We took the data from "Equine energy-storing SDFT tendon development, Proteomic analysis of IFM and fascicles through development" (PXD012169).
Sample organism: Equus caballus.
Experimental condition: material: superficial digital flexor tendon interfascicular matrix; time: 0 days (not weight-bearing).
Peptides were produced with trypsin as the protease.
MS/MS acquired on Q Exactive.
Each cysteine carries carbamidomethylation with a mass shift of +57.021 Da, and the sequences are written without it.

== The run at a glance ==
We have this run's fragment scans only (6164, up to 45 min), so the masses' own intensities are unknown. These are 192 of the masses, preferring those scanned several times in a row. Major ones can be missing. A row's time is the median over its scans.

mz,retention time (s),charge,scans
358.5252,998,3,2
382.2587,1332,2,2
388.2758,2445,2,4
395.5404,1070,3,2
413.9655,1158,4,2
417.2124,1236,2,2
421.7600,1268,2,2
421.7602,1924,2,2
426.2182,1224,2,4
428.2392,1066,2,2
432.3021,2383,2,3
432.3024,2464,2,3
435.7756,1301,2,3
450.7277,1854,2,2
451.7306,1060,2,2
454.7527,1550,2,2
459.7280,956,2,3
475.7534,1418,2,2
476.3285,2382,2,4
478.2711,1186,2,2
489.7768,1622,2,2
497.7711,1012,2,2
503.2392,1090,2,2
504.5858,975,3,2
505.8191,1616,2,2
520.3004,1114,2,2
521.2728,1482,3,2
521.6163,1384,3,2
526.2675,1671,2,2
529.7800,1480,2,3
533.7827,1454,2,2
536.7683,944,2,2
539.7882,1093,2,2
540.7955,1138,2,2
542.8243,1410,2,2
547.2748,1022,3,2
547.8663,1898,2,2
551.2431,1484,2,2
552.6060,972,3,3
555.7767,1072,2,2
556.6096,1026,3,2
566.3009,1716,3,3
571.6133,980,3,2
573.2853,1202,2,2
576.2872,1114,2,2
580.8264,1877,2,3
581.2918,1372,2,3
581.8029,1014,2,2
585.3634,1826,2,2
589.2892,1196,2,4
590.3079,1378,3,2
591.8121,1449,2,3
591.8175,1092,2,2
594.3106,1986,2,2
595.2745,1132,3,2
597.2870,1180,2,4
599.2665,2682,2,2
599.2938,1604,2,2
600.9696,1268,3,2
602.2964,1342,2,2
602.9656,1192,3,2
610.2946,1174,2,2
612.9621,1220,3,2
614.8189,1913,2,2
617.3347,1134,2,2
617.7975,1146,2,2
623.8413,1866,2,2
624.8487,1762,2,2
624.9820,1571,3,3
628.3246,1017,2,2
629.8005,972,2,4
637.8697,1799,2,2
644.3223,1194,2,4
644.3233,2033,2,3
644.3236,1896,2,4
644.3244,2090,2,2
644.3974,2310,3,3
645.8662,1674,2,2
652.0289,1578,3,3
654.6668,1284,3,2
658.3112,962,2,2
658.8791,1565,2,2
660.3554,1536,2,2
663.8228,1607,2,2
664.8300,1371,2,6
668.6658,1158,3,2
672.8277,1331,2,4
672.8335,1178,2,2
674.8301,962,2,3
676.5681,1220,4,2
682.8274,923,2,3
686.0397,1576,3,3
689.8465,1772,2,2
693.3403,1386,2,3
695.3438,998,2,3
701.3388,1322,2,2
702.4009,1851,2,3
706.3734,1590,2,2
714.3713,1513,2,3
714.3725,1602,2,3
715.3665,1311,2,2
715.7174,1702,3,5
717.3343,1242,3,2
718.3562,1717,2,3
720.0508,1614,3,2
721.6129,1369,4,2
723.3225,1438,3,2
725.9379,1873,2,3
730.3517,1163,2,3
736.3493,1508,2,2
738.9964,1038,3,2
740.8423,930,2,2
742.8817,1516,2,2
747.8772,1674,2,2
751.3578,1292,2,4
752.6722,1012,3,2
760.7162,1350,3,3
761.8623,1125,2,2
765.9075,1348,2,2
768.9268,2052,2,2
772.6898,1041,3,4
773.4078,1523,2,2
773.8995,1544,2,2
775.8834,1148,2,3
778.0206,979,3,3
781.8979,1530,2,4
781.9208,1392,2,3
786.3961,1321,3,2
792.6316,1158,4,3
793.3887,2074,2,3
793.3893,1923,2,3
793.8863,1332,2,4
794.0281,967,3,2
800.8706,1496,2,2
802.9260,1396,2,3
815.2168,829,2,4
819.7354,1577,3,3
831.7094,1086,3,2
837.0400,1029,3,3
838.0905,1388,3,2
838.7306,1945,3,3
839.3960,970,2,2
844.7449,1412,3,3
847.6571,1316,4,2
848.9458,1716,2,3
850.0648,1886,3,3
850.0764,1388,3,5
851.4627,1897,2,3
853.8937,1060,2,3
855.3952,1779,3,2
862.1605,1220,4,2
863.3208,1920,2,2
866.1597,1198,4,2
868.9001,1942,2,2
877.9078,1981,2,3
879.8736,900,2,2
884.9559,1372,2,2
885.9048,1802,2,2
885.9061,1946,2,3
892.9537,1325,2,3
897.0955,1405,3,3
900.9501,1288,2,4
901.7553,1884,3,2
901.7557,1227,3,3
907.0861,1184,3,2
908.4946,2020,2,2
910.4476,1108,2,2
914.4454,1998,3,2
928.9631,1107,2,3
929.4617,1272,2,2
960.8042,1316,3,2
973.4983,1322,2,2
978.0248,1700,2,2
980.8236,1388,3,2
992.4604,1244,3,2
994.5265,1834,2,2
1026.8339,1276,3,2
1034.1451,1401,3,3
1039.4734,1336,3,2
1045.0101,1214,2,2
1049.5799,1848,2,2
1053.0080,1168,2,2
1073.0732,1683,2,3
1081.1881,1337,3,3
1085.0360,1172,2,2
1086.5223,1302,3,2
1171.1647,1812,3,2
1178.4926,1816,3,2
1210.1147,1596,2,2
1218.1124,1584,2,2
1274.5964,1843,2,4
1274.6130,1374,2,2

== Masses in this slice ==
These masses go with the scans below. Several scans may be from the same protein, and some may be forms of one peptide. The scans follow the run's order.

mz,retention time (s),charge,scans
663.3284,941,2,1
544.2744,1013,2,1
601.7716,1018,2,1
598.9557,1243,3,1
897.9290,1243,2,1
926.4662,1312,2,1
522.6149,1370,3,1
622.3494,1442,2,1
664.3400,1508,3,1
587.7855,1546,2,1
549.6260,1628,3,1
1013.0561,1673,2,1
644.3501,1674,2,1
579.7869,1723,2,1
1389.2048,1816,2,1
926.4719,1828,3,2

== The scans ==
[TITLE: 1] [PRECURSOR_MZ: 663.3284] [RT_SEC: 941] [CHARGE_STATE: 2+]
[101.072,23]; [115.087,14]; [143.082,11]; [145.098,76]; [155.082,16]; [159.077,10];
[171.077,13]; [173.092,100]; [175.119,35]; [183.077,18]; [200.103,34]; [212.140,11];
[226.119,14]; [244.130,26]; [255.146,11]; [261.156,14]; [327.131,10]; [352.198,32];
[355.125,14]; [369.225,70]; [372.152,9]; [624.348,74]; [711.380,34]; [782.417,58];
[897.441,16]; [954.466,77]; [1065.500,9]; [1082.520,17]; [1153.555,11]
First choice: TAAQGDASPGTPPR
Certainty: 0.99
Also possible: nothing close
From: Tenascin XB (TNXB, A0A9L0S3K2)
Explained peaks: 173.092 is b2; 954.466 is y10; 145.098 is a2; 624.348 is y6; 369.225 is y3; 782.417 is y8; 175.119 is y1; 711.380 is y7; 200.103 is internal AQ; 352.198 is y3-NH3; 244.130 is b3; 101.072 is imm(Q); 1082.520 is y11; 155.082 is b2-H2O; 897.441 is y9; 115.087 is internal AA-CO; 226.119 is b3-H2O; 143.082 is internal AA; 1153.555 is y12; 255.146 is y2-NH3; 159.077 is internal AS; 1065.500 is y11-NH3; 372.152 is internal AQGD

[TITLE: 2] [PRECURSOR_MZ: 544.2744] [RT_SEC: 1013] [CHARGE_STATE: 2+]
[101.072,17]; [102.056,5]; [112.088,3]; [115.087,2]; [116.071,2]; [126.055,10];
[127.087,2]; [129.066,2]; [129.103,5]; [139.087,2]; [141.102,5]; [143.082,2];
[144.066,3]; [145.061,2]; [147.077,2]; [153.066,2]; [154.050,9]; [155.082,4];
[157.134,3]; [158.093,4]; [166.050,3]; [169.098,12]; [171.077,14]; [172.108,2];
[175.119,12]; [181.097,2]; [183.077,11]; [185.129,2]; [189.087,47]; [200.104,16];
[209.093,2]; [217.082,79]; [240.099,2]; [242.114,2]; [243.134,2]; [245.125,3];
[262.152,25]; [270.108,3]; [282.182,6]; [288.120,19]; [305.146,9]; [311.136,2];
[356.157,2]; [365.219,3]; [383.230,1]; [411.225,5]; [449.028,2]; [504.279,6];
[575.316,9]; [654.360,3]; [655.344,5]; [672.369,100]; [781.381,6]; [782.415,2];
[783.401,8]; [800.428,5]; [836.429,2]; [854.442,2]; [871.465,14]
First choice: SEAQPALESR
Certainty: 0.99
Also possible: nothing close
From: Caveolae associated protein 3 (CAVIN3, F7DT73)
Explained peaks: 672.369 is y6; 217.082 is b2; 189.087 is a2; 262.152 is y2; 288.120 is b3; 101.072 is imm(Q); 200.104 is internal AQ; 871.465 is y8; 169.098 is internal PA; 175.119 is y1; 575.316 is y5; 783.401 is y7-NH3; 282.182 is internal PAL; 504.279 is y4; 102.056 is imm(E); 655.344 is y6-NH3; 800.428 is y7; 141.102 is internal PA-CO; 411.225 is internal PALE; 158.093 is y1-NH3; 112.088 is imm(R-NH3); 245.125 is y2-NH3; 654.360 is y6-H2O; 157.134 is internal AL-CO; 270.108 is b3-H2O; 854.442 is y8-NH3; 782.415 is y7-H2O; 185.129 is internal AL; 243.134 is internal LE; 172.108 is internal AQ-CO

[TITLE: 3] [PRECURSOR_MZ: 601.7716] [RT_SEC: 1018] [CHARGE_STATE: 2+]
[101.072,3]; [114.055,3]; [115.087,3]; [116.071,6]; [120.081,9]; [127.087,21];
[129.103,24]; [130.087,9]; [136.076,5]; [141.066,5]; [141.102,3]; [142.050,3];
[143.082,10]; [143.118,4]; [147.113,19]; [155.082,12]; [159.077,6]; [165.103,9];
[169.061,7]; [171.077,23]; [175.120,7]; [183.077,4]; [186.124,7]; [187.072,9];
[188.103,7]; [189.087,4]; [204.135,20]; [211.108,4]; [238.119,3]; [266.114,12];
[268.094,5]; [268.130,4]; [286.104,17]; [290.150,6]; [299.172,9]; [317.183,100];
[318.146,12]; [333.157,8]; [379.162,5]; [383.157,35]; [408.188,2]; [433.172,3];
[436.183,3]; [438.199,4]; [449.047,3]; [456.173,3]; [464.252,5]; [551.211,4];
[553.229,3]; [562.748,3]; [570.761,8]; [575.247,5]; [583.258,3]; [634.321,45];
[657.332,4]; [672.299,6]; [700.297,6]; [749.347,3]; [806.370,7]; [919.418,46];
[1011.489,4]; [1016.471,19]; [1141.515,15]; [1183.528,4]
First choice: EGPP[+15.9949]GDP[+15.9949]GFP[+15.9949]GK
Certainty: 0.75
Also possible: nothing close
From: Collagen alpha-1(XXI) chain (COL21A1, F6S2J9), if the peptide is right
Explained peaks: 317.183 is y3; 919.418 is y9; 634.321 is y6; 383.157 is internal PP[+15.9949]GD; 129.103 is y1-H2O; 171.077 is internal P[+15.9949]G; 127.087 is internal GP-CO; 204.135 is y2; 147.113 is y1; 1016.471 is y10; 286.104 is internal P[+15.9949]GD; 155.082 is internal GP; 318.146 is internal P[+15.9949]GF; 266.114 is b3-H2O; 143.082 is internal P[+15.9949]G-CO; 299.172 is y3-H2O; 130.087 is y1-NH3; 187.072 is b2; 120.081 is imm(F); 186.124 is y2-H2O; 169.061 is b2-H2O; 806.370 is y8; 159.077 is a2; 464.252 is y4; 379.162 is b4-H2O; 268.130 is internal GPP[+15.9949]; 551.211 is b6-H2O; 211.108 is internal PP[+15.9949]; 436.183 is b5-H2O; 553.229 is internal PP[+15.9949]GDP[+15.9949]G; 749.347 is y7; 456.173 is internal P[+15.9949]GDP[+15.9949]G; 433.172 is internal DP[+15.9949]GF

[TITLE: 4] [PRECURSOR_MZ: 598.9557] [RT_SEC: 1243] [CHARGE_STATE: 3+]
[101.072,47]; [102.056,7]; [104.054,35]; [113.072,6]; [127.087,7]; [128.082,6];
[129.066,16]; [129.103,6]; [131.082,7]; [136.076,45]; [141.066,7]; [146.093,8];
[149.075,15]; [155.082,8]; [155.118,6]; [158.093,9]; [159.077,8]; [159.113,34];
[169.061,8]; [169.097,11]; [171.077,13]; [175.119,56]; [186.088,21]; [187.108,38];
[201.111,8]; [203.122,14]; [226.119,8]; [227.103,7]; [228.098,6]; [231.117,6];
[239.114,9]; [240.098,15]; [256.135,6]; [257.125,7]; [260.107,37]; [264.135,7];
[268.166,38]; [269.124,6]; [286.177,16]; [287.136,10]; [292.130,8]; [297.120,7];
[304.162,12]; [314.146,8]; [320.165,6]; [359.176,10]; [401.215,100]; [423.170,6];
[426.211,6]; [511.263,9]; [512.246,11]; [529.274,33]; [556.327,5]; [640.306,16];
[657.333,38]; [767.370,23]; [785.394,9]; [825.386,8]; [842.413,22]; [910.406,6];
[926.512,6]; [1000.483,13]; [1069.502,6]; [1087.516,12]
First choice: VSVMQYSGTGQQQPER
Certainty: 0.99
Also possible: nothing close
From: Collagen alpha-1(VI) chain (COL6A1, A0A3Q2KM06)
Explained peaks: 401.215 is y3; 175.119 is y1; 101.072 is imm(Q); 136.076 is imm(Y); 268.166 is b3-H2O; 187.108 is b2; 657.333 is y5; 260.107 is internal MQ; 104.054 is imm(M); 159.113 is a2; 529.274 is y4; 842.413 is y7; 186.088 is internal GQ; 640.306 is y5-NH3; 286.177 is b3; 203.122 is internal VM-CO; 1000.483 is y9; 304.162 is y2; 1087.516 is y10; 512.246 is y4-NH3; 169.097 is b2-H2O; 287.136 is y2-NH3; 359.176 is internal VMQ; 511.263 is y4-H2O; 785.394 is y6; 158.093 is y1-NH3; 159.077 is internal GT; 226.119 is internal QP; 825.386 is y7-NH3; 314.146 is internal GQQ; 201.111 is y3++; 292.130 is internal QY; 257.125 is internal QQ; 131.082 is internal GT-CO; 141.066 is internal GT-H2O; 227.103 is internal PE; 102.056 is imm(E); 264.135 is internal QY-CO; 231.117 is internal VM; 256.135 is y4-H2O++; 423.170 is internal MQY; 320.165 is y5-H2O++; 1069.502 is y10-H2O

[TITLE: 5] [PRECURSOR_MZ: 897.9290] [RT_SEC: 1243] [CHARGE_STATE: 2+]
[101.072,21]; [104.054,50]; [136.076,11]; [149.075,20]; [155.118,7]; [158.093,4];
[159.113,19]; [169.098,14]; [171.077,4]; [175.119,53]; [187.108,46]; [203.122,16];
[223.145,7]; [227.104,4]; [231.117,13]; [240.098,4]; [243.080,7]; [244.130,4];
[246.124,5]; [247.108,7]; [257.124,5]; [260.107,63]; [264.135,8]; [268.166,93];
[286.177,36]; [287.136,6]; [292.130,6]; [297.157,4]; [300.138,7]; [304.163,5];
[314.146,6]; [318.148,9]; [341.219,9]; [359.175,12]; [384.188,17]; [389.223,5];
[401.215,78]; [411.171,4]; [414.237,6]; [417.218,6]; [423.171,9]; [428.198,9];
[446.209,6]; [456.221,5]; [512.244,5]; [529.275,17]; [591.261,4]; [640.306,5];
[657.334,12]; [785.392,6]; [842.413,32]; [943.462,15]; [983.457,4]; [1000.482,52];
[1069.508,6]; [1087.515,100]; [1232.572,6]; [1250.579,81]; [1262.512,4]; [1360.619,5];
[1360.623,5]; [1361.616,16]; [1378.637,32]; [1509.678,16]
The same neutral mass as scan 4, in a different charge state and at about the same time. Recurring here: that scan's y2, y3, y4, y5, y6, y7, y9 and y10.
First choice: VSVMQYSGTGQQQPER
Certainty: 0.99
Also possible: nothing close
From: Collagen alpha-1(VI) chain (COL6A1, A0A3Q2KM06)
Explained peaks: 1087.515 is y10; 268.166 is b3-H2O; 1250.579 is y11; 401.215 is y3; 260.107 is internal MQ; 175.119 is y1; 1000.482 is y9; 104.054 is imm(M); 187.108 is b2; 286.177 is b3; 1378.637 is y12; 842.413 is y7; 101.072 is imm(Q); 159.113 is a2; 384.188 is y3-NH3; 529.275 is y4; 203.122 is internal VM-CO; 1361.616 is y12-NH3; 1509.678 is y13; 943.462 is y8; 169.098 is b2-H2O; 231.117 is internal VM; 657.334 is y5; 359.175 is internal VMQ; 136.076 is imm(Y); 318.148 is internal SVM; 423.171 is internal MQY; 264.135 is internal QY-CO; 300.138 is internal SVM-H2O; 417.218 is b4; 1069.508 is y10-H2O; 1232.572 is y11-H2O; 446.209 is internal SVMQ; 785.392 is y6; 287.136 is y2-NH3; 292.130 is internal QY; 314.146 is internal GQQ; 1360.623 is y12-H2O; 640.306 is y5-NH3; 304.163 is y2; 389.223 is a4; 257.124 is internal QQ; 512.244 is y4-NH3; 158.093 is y1-NH3; 227.104 is internal PE; 983.457 is y9-NH3

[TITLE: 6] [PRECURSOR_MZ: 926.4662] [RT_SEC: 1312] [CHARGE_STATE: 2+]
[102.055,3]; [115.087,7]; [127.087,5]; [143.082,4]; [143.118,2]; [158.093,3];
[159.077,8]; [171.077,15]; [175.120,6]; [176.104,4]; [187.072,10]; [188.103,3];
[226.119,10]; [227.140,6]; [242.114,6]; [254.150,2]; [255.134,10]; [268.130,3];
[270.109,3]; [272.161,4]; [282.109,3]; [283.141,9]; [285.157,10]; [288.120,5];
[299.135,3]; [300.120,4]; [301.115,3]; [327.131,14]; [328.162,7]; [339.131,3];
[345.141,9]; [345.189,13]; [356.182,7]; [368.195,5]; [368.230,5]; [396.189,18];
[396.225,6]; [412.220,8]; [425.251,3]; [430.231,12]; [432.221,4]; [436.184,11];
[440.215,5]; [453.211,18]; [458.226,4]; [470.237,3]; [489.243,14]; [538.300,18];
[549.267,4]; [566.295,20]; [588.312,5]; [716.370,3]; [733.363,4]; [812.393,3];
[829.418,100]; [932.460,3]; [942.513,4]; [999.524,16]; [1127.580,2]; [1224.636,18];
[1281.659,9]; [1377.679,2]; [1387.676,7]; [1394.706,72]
First choice: GETGLP[+15.9949]GPQGIP[+15.9949]GAVGSP[+15.9949]GR
Certainty: 0.75
Also possible: nothing close
From: Collagen alpha-1(XIV) chain (COL14A1, A0A9L0RD15), if the peptide is right
Explained peaks: 829.418 is y9; 1394.706 is y15; 566.295 is internal P[+15.9949]GPQGI; 453.211 is internal P[+15.9949]GPQG; 396.189 is internal P[+15.9949]GPQ; 1224.636 is y13; 999.524 is y11; 171.077 is internal P[+15.9949]G; 489.243 is y5; 327.131 is b4-H2O; 345.189 is y3; 430.231 is a5; 226.119 is internal PQ; 285.157 is internal GAVG; 187.072 is b2; 1281.659 is y14; 283.141 is internal GPQ; 345.141 is b4; 412.220 is internal QGIP[+15.9949]; 159.077 is a2; 328.162 is y3-NH3; 242.114 is internal P[+15.9949]GA; 396.225 is internal PQGI; 175.120 is y1; 227.140 is internal LP[+15.9949]; 588.312 is y6; 288.120 is b3; 440.215 is b5-H2O; 458.226 is b5; 143.082 is internal P[+15.9949]G-CO; 432.221 is y4; 272.161 is internal TGL; 812.393 is y9-NH3; 268.130 is internal P[+15.9949]GP; 270.109 is b3-H2O; 716.370 is y8; 158.093 is y1-NH3; 102.055 is imm(E); 1377.679 is y15-NH3; 254.150 is internal TGL-H2O; 1127.580 is y12

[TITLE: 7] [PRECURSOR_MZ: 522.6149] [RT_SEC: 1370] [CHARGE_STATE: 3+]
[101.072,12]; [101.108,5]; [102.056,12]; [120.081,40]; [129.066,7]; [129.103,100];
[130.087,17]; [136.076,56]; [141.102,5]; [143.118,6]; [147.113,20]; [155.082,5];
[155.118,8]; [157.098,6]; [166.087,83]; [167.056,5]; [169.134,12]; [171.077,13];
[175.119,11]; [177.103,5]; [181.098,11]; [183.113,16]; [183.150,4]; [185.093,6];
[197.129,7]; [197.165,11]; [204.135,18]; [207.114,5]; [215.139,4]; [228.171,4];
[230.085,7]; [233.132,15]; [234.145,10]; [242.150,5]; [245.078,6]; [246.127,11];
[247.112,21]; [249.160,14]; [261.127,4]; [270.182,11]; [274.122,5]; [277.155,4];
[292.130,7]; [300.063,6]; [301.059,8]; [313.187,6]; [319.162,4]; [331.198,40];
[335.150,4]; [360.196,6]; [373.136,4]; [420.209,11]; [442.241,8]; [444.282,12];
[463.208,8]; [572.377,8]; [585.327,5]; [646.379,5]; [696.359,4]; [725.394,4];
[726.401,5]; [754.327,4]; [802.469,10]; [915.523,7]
First choice: VM[+15.9949]IYQDEVKLPSK
Certainty: 0.99
Also possible: nothing close
From: Caveolae associated protein 1 (CAVIN1, F7CS30)
Explained peaks: 129.103 is y1-H2O; 136.076 is imm(Y); 331.198 is y3; 247.112 is b2; 147.113 is y1; 130.087 is y1-NH3; 183.113 is b2-CH4SO; 101.072 is imm(Q); 444.282 is y4; 102.056 is imm(E); 234.145 is y2; 572.377 is y5; 915.523 is y8; 157.098 is y3-H2O++; 360.196 is b3; 313.187 is y3-H2O; 101.108 is imm(K); 373.136 is internal QDE

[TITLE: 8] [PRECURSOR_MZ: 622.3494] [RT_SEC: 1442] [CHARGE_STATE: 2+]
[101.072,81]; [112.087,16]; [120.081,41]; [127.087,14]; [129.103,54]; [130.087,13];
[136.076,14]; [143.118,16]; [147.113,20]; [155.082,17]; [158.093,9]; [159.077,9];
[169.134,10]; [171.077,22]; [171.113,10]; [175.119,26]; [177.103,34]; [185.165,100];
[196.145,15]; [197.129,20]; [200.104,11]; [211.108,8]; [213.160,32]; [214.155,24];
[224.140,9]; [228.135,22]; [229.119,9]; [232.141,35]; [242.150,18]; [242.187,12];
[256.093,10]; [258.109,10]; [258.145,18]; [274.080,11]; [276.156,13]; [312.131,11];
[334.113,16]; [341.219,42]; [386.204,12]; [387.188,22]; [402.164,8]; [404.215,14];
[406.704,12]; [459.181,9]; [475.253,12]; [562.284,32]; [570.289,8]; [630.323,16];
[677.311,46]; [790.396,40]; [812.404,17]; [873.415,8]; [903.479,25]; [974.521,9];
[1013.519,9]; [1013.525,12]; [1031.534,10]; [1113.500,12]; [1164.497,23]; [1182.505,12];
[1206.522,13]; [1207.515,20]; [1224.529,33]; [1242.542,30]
First choice: LVQLLDSAQEK
Certainty: 0.99
Also possible: nothing close
From: Periplakin (PPL, F7DK11)
Explained peaks: 185.165 is a2; 101.072 is imm(Q); 129.103 is y1-H2O; 677.311 is y6; 341.219 is b3; 790.396 is y7; 562.284 is y5; 213.160 is b2; 903.479 is y8; 387.188 is y3-NH3; 147.113 is y1; 258.145 is y2-H2O; 404.215 is y3; 276.156 is y2; 130.087 is y1-NH3; 475.253 is y4; 1013.525 is y9-H2O; 386.204 is y3-H2O; 1031.534 is y9; 402.164 is internal DSAQ

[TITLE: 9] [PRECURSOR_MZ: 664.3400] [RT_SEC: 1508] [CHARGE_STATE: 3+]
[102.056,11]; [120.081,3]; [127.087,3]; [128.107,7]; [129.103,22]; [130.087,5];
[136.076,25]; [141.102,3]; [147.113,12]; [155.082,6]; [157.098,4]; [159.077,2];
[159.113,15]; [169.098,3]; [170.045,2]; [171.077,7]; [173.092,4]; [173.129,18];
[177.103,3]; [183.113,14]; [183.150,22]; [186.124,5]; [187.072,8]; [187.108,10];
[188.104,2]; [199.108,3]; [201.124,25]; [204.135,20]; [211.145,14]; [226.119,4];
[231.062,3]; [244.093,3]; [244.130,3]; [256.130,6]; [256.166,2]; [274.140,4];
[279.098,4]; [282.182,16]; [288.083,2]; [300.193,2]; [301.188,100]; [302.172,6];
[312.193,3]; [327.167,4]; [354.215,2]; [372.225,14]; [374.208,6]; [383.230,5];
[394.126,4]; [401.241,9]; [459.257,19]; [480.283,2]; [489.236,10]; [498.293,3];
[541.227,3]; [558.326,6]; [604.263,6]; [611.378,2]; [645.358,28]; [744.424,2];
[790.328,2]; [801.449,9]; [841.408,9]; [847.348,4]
First choice: VTVTPIYDDGEGVSVSAPGK
Certainty: 0.99
Also possible: nothing close
From: Collagen alpha-1(XIV) chain (COL14A1, A0A9L0RD15)
Explained peaks: 301.188 is y3; 645.358 is y7; 201.124 is b2; 136.076 is imm(Y); 183.150 is internal PI-CO; 129.103 is y1-H2O; 204.135 is y2; 459.257 is y5; 173.129 is a2; 282.182 is b3-H2O; 183.113 is b2-H2O; 372.225 is y4; 211.145 is internal PI; 147.113 is y1; 102.056 is imm(E); 187.108 is y2-NH3; 489.236 is internal PIYD; 401.241 is b4; 801.449 is y9; 187.072 is internal GE; 558.326 is y6; 604.263 is internal PIYDD; 256.130 is internal SAP; 155.082 is internal PG; 302.172 is internal TVT; 374.208 is internal PIY; 186.124 is y2-H2O; 383.230 is b4-H2O; 130.087 is y1-NH3; 279.098 is internal YD; 157.098 is internal GV; 274.140 is internal SVS; 226.119 is internal APG; 394.126 is internal YDD; 231.062 is internal DD; 312.193 is internal TPI; 169.098 is internal AP; 199.108 is internal TP; 244.130 is internal GVS; 244.093 is internal GEG; 498.293 is b5; 127.087 is internal PG-CO; 141.102 is internal AP-CO; 744.424 is y8; 288.083 is internal DDG; 300.193 is b3; 611.378 is b6; 159.077 is internal SA; 354.215 is y4-H2O; 480.283 is b5-H2O

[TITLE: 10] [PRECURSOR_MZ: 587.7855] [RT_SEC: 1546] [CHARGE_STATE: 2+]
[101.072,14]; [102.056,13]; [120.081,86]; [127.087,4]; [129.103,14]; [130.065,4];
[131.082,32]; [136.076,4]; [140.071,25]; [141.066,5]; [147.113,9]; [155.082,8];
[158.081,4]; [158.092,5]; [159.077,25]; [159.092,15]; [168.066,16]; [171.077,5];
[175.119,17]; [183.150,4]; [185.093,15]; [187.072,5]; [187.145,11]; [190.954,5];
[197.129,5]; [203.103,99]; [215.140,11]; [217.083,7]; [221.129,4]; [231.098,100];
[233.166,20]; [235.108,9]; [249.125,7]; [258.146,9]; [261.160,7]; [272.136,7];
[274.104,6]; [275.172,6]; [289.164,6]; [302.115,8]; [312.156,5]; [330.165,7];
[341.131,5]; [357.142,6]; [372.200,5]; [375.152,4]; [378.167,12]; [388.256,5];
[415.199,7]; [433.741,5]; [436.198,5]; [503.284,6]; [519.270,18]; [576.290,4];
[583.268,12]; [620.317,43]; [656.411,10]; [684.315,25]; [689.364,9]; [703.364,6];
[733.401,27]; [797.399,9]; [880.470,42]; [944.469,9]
First choice: TEFLTFM[+15.9949]NR
Certainty: 0.99
Also possible: nothing close
From: Protein S100 (S100A11, F7BND9)
Explained peaks: 231.098 is b2; 203.103 is a2; 120.081 is imm(F); 620.317 is y5-CH4SO; 880.470 is y7-CH4SO; 733.401 is y6-CH4SO; 684.315 is y5; 233.166 is internal FL-CO; 519.270 is y4-CH4SO; 175.119 is y1; 102.056 is imm(E); 583.268 is y4; 378.167 is b3; 187.145 is internal LT-CO; 215.140 is internal LT; 944.469 is y7; 797.399 is y6; 261.160 is internal FL; 249.125 is internal TF; 272.136 is y2-NH3; 289.164 is y2; 158.092 is y1-NH3; 372.200 is y3-CH4SO; 197.129 is internal LT-H2O; 436.198 is y3; 221.129 is internal TF-CO

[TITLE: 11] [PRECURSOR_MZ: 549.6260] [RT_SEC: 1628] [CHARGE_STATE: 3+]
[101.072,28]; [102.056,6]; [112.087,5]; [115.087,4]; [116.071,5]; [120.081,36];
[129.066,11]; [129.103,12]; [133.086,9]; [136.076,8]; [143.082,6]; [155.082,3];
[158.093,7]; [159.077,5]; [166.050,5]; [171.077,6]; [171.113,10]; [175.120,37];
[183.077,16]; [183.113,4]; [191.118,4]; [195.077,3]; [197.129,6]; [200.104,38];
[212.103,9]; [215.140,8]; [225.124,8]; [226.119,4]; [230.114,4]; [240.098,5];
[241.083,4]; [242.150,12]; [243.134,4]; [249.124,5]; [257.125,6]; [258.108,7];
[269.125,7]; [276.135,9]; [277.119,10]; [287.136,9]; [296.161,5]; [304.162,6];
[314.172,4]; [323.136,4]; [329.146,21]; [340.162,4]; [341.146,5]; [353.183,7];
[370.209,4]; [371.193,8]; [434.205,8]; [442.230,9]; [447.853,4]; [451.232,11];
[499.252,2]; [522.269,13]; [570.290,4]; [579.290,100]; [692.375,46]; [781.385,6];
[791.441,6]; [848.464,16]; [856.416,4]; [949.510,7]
First choice: AQELQQTGVLGAFER
Certainty: 0.99
Also possible: nothing close
From: Laminin subunit beta 2 (LAMB2, F7BK38)
Explained peaks: 579.290 is y5; 692.375 is y6; 200.104 is b2; 175.120 is y1; 120.081 is imm(F); 101.072 is imm(Q); 329.146 is b3; 848.464 is y8; 183.077 is b2-NH3; 522.269 is y4; 242.150 is internal LQ; 129.066 is internal GA; 451.232 is y3; 277.119 is internal FE; 171.113 is internal LG; 442.230 is b4; 212.103 is internal QT-H2O; 276.135 is internal GAF; 287.136 is y2-NH3; 215.140 is internal EL-CO; 371.193 is internal QEL; 225.124 is internal EL-H2O; 434.205 is y3-NH3; 949.510 is y9; 353.183 is internal QEL-H2O; 258.108 is internal QE; 158.093 is y1-NH3; 257.125 is internal QQ; 791.441 is y7; 102.056 is imm(E); 304.162 is y2; 781.385 is b7-H2O; 240.098 is internal QE-H2O; 112.087 is imm(R-NH3); 159.077 is internal TG; 249.124 is internal FE-CO; 570.290 is b5; 243.134 is internal EL; 856.416 is b8; 230.114 is internal QT; 226.119 is y3++; 370.209 is internal LQQ; 499.252 is internal QELQ

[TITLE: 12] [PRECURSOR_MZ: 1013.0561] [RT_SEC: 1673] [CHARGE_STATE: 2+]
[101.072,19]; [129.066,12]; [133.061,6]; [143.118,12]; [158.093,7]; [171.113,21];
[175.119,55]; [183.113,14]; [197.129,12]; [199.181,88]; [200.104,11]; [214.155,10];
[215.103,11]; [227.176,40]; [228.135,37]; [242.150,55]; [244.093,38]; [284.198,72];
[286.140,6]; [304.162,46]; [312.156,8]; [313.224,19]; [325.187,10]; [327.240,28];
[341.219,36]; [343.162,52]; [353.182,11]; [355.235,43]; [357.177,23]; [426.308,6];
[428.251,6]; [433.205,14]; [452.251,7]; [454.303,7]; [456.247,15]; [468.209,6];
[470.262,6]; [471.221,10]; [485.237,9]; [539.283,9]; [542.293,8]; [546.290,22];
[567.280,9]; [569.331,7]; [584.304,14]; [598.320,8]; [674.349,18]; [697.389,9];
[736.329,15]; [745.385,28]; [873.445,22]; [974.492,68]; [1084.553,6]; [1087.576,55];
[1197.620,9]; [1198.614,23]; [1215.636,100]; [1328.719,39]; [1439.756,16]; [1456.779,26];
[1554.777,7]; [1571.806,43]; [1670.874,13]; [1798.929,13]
First choice: IIGAVDQIQLTQAQLEER
Certainty: 0.99
Also possible: nothing close
From: Caveolae associated protein 1 (CAVIN1, F7CS30)
Explained peaks: 1215.636 is y10; 199.181 is a2; 284.198 is b3; 974.492 is y8; 1087.576 is y9; 242.150 is internal QI; 175.119 is y1; 343.162 is internal VDQ; 304.162 is y2; 355.235 is b4; 1571.806 is y13; 227.176 is b2; 1328.719 is y11; 244.093 is internal DQ; 228.135 is internal GAV; 341.219 is internal IGAV; 327.240 is a4; 745.385 is y6; 1456.779 is y12; 1198.614 is y10-NH3; 357.177 is internal DQI; 873.445 is y7; 546.290 is y4; 171.113 is internal IG; 101.072 is imm(Q); 674.349 is y5; 1439.756 is y12-NH3; 456.247 is internal VDQI; 433.205 is y3; 1670.874 is y14; 1798.929 is y16; 129.066 is internal GA; 143.118 is internal IG-CO; 200.104 is internal QA; 215.103 is internal VD; 214.155 is internal QI-CO; 697.389 is b7; 485.237 is internal DQIQ; 1197.620 is y10-H2O; 158.093 is y1-NH3; 1554.777 is y13-NH3; 569.331 is b6; 454.303 is b5; 426.308 is a5; 286.140 is internal AVD

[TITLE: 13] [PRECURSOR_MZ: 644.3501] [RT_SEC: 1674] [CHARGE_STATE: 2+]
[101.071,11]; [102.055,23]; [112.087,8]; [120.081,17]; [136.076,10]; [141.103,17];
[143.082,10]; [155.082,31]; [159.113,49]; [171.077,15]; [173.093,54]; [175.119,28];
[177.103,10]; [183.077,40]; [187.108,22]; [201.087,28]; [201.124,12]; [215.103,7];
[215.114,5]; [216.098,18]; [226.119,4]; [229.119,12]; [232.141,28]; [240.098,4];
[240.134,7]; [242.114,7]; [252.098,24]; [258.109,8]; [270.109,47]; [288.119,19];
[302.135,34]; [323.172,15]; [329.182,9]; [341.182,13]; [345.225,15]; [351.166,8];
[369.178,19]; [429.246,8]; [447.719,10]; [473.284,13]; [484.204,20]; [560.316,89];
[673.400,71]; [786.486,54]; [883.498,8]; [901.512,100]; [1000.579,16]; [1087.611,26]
First choice: EASVDLLSQIGR
Certainty: 0.99
Also possible: nothing close
From: Transmembrane protein 109 (TMEM132A, A0A5F5PZ82)
Explained peaks: 901.512 is y8; 560.316 is y5; 673.400 is y6; 786.486 is y7; 173.093 is a2; 159.113 is internal SV-CO; 270.109 is b3-H2O; 183.077 is b2-H2O; 302.135 is internal SVD; 175.119 is y1; 201.087 is b2; 232.141 is y2; 1087.611 is y10; 102.055 is a1; 187.108 is internal SV; 484.204 is b5-H2O; 288.119 is b3; 369.178 is b4-H2O; 216.098 is internal SQ; 1000.579 is y9; 345.225 is y3; 473.284 is y4; 229.119 is internal DL; 201.124 is internal LS; 101.071 is imm(Q); 329.182 is internal LSQ; 883.498 is y8-H2O; 112.087 is imm(R-NH3); 215.103 is internal VD; 215.114 is y2-NH3

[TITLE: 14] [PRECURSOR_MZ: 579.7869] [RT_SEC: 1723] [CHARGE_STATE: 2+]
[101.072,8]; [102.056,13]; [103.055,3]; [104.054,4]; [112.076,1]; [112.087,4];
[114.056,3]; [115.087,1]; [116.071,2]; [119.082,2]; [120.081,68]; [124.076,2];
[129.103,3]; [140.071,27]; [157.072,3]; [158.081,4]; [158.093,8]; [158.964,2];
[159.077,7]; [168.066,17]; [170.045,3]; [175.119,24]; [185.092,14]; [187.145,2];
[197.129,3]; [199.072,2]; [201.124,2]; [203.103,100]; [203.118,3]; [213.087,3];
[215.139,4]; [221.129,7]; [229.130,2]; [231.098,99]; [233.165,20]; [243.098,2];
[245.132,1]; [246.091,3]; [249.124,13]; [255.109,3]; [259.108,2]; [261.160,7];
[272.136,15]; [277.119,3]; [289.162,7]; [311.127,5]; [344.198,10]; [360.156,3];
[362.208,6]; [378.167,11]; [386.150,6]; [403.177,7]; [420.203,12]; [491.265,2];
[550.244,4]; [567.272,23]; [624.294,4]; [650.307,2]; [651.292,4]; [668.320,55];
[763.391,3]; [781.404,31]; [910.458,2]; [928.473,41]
Against scan 10, the neutral mass is about 16.00 Da lighter. Recurring here: scan 10's b2, b3, y1 and y2. Moved by the same mass: that scan's y3 to 420.203, y4 to 567.272, y5 to 668.320, y6 to 781.404, y7 to 928.473.
First choice: TEFLTFMNR
Certainty: 0.99
Also possible: nothing close
From: Protein S100 (S100A11, F7BND9)
Explained peaks: 203.103 is a2; 231.098 is b2; 120.081 is imm(F); 668.320 is y5; 928.473 is y7; 781.404 is y6; 175.119 is y1; 567.272 is y4; 233.165 is internal FL-CO; 272.136 is y2-NH3; 249.124 is internal TF; 102.056 is imm(E); 420.203 is y3; 378.167 is b3; 344.198 is internal FLT-H2O; 158.093 is y1-NH3; 221.129 is internal TF-CO; 261.160 is internal FL; 403.177 is y3-NH3; 289.162 is y2; 362.208 is internal FLT; 651.292 is y5-NH3; 112.087 is imm(R-NH3); 104.054 is imm(M); 215.139 is internal LT; 550.244 is y4-NH3; 763.391 is y6-H2O; 246.091 is internal MN; 360.156 is b3-H2O; 197.129 is internal LT-H2O; 277.119 is internal EF; 213.087 is b2-H2O; 650.307 is y5-H2O; 910.458 is y7-H2O; 259.108 is internal EF-H2O; 187.145 is internal LT-CO

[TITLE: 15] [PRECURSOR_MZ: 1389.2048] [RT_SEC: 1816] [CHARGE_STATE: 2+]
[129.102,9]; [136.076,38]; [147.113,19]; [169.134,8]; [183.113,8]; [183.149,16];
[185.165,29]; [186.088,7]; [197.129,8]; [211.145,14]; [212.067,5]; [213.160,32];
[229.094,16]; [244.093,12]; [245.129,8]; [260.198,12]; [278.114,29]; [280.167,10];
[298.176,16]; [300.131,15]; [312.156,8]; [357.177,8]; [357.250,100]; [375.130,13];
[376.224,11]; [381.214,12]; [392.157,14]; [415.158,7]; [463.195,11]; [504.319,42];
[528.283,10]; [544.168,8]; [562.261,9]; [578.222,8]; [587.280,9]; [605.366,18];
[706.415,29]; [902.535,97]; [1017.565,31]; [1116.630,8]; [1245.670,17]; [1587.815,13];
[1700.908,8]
First choice: IVYNNADGTEINEVEVDPVTTFPLK
Certainty: 0.99
Also possible: nothing close
From: Collagen alpha-1(XIV) chain (COL14A1, A0A9L0RD15)
Explained peaks: 357.250 is y3; 902.535 is y8; 504.319 is y4; 136.076 is imm(Y); 213.160 is b2; 1017.565 is y9; 706.415 is y6; 278.114 is internal YN; 185.165 is a2; 147.113 is y1; 605.366 is y5; 1245.670 is y11; 298.176 is internal PVT; 183.149 is internal PL-CO; 229.094 is internal NN; 300.131 is internal NNA; 392.157 is internal YNN; 211.145 is internal PL; 1587.815 is y14; 244.093 is internal NE; 260.198 is y2; 376.224 is b3; 463.195 is internal YNNA; 280.167 is internal PVT-H2O; 129.102 is y1-H2O; 587.280 is b5-NH3; 357.177 is internal EIN; 1116.630 is y10; 312.156 is internal VDP; 1700.908 is y15; 169.134 is internal PV-CO; 197.129 is internal PV; 245.129 is internal FP; 415.158 is internal NNAD; 186.088 is internal NA

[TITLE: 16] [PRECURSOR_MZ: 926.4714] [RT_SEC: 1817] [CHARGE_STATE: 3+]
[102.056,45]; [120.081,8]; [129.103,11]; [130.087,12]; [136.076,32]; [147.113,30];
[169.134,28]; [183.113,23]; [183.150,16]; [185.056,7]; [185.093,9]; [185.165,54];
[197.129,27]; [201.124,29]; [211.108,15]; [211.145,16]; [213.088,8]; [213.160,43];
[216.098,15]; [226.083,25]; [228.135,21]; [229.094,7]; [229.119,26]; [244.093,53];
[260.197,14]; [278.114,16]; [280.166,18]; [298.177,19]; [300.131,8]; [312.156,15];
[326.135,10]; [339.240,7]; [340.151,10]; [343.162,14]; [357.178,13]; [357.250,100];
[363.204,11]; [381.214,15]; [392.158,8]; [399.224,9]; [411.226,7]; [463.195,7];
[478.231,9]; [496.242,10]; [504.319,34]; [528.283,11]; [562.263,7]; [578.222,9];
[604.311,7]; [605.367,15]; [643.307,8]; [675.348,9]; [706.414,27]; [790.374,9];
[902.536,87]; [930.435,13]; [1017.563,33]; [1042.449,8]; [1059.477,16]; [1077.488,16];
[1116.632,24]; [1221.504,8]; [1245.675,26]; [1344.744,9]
Same neutral mass as scan 15, in a different charge state and at about the same time. Shared peaks include scan 15's y3, y4, y5, y6, y8, y9, y10 and y11.
First choice: IVYNNADGTEINEVEVDPVTTFPLK
Certainty: 0.99
Also possible: nothing close
From: Collagen alpha-1(XIV) chain (COL14A1, A0A9L0RD15)
Explained peaks: 357.250 is y3; 902.536 is y8; 185.165 is a2; 244.093 is internal NE; 102.056 is imm(E); 213.160 is b2; 504.319 is y4; 1017.563 is y9; 136.076 is imm(Y); 147.113 is y1; 201.124 is internal VT; 169.134 is internal PV-CO; 197.129 is internal PV; 706.414 is y6; 1245.675 is y11; 229.119 is internal EV; 226.083 is internal NE-H2O; 1116.632 is y10; 183.113 is internal VT-H2O; 228.135 is internal IN; 298.177 is internal PVT; 280.166 is internal PVT-H2O; 183.150 is internal PL-CO; 211.145 is internal PL; 1077.488 is b10; 278.114 is internal YN; 1059.477 is b10-H2O; 312.156 is internal VDP; 211.108 is internal EV-H2O; 216.098 is internal NE-CO; 605.367 is y5; 343.162 is internal NEV; 260.197 is y2; 357.178 is internal EIN; 930.435 is b9-H2O; 130.087 is y1-NH3; 129.103 is y1-H2O; 675.348 is b6; 185.093 is internal DP-CO; 1344.744 is y12; 790.374 is b7; 399.224 is internal PVTT; 120.081 is imm(F); 300.131 is internal NNA; 213.088 is internal DP; 392.158 is internal YNN; 229.094 is internal NN; 463.195 is internal YNNA; 411.226 is internal VDPV; 339.240 is y3-H2O; 604.311 is b5

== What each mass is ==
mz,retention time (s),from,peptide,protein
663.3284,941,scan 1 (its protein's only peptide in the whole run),TAAQGDASPGTPPR,TNXB (rests on one peptide)
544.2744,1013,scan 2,SEAQPALESR,CAVIN3
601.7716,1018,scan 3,EGPP[+15.9949]GDP[+15.9949]GFP[+15.9949]GK (uncertain),"COL21A1, if the peptide is right"
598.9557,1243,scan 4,VSVMQYSGTGQQQPER,COL6A1
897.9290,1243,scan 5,VSVMQYSGTGQQQPER,COL6A1
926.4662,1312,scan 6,GETGLP[+15.9949]GPQGIP[+15.9949]GAVGSP[+15.9949]GR (uncertain),"COL14A1, if the peptide is right"
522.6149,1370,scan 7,VM[+15.9949]IYQDEVKLPSK,CAVIN1
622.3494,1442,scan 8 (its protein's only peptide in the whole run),LVQLLDSAQEK,PPL (rests on one peptide)
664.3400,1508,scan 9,VTVTPIYDDGEGVSVSAPGK,COL14A1
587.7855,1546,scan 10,TEFLTFM[+15.9949]NR,S100A11
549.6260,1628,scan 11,AQELQQTGVLGAFER,LAMB2
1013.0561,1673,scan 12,IIGAVDQIQLTQAQLEER,CAVIN1
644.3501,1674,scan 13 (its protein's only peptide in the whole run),EASVDLLSQIGR,TMEM132A (rests on one peptide)
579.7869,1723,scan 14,TEFLTFMNR,S100A11
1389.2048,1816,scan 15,IVYNNADGTEINEVEVDPVTTFPLK,COL14A1
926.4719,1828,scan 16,IVYNNADGTEINEVEVDPVTTFPLK,COL14A1

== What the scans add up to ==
- Scans 7 and 12: 2 peptides of Caveolae associated protein 1 (CAVIN1, F7CS30). These scans cover residues 92-109 and 184-196 of its 421 residues.
- Scans 9, 15 and 16: 2 peptides of Collagen alpha-1(XIV) chain (COL14A1, A0A9L0RD15). These scans cover residues 567-591 and 806-825 of its 1796 residues. Scan 6 may belong here too.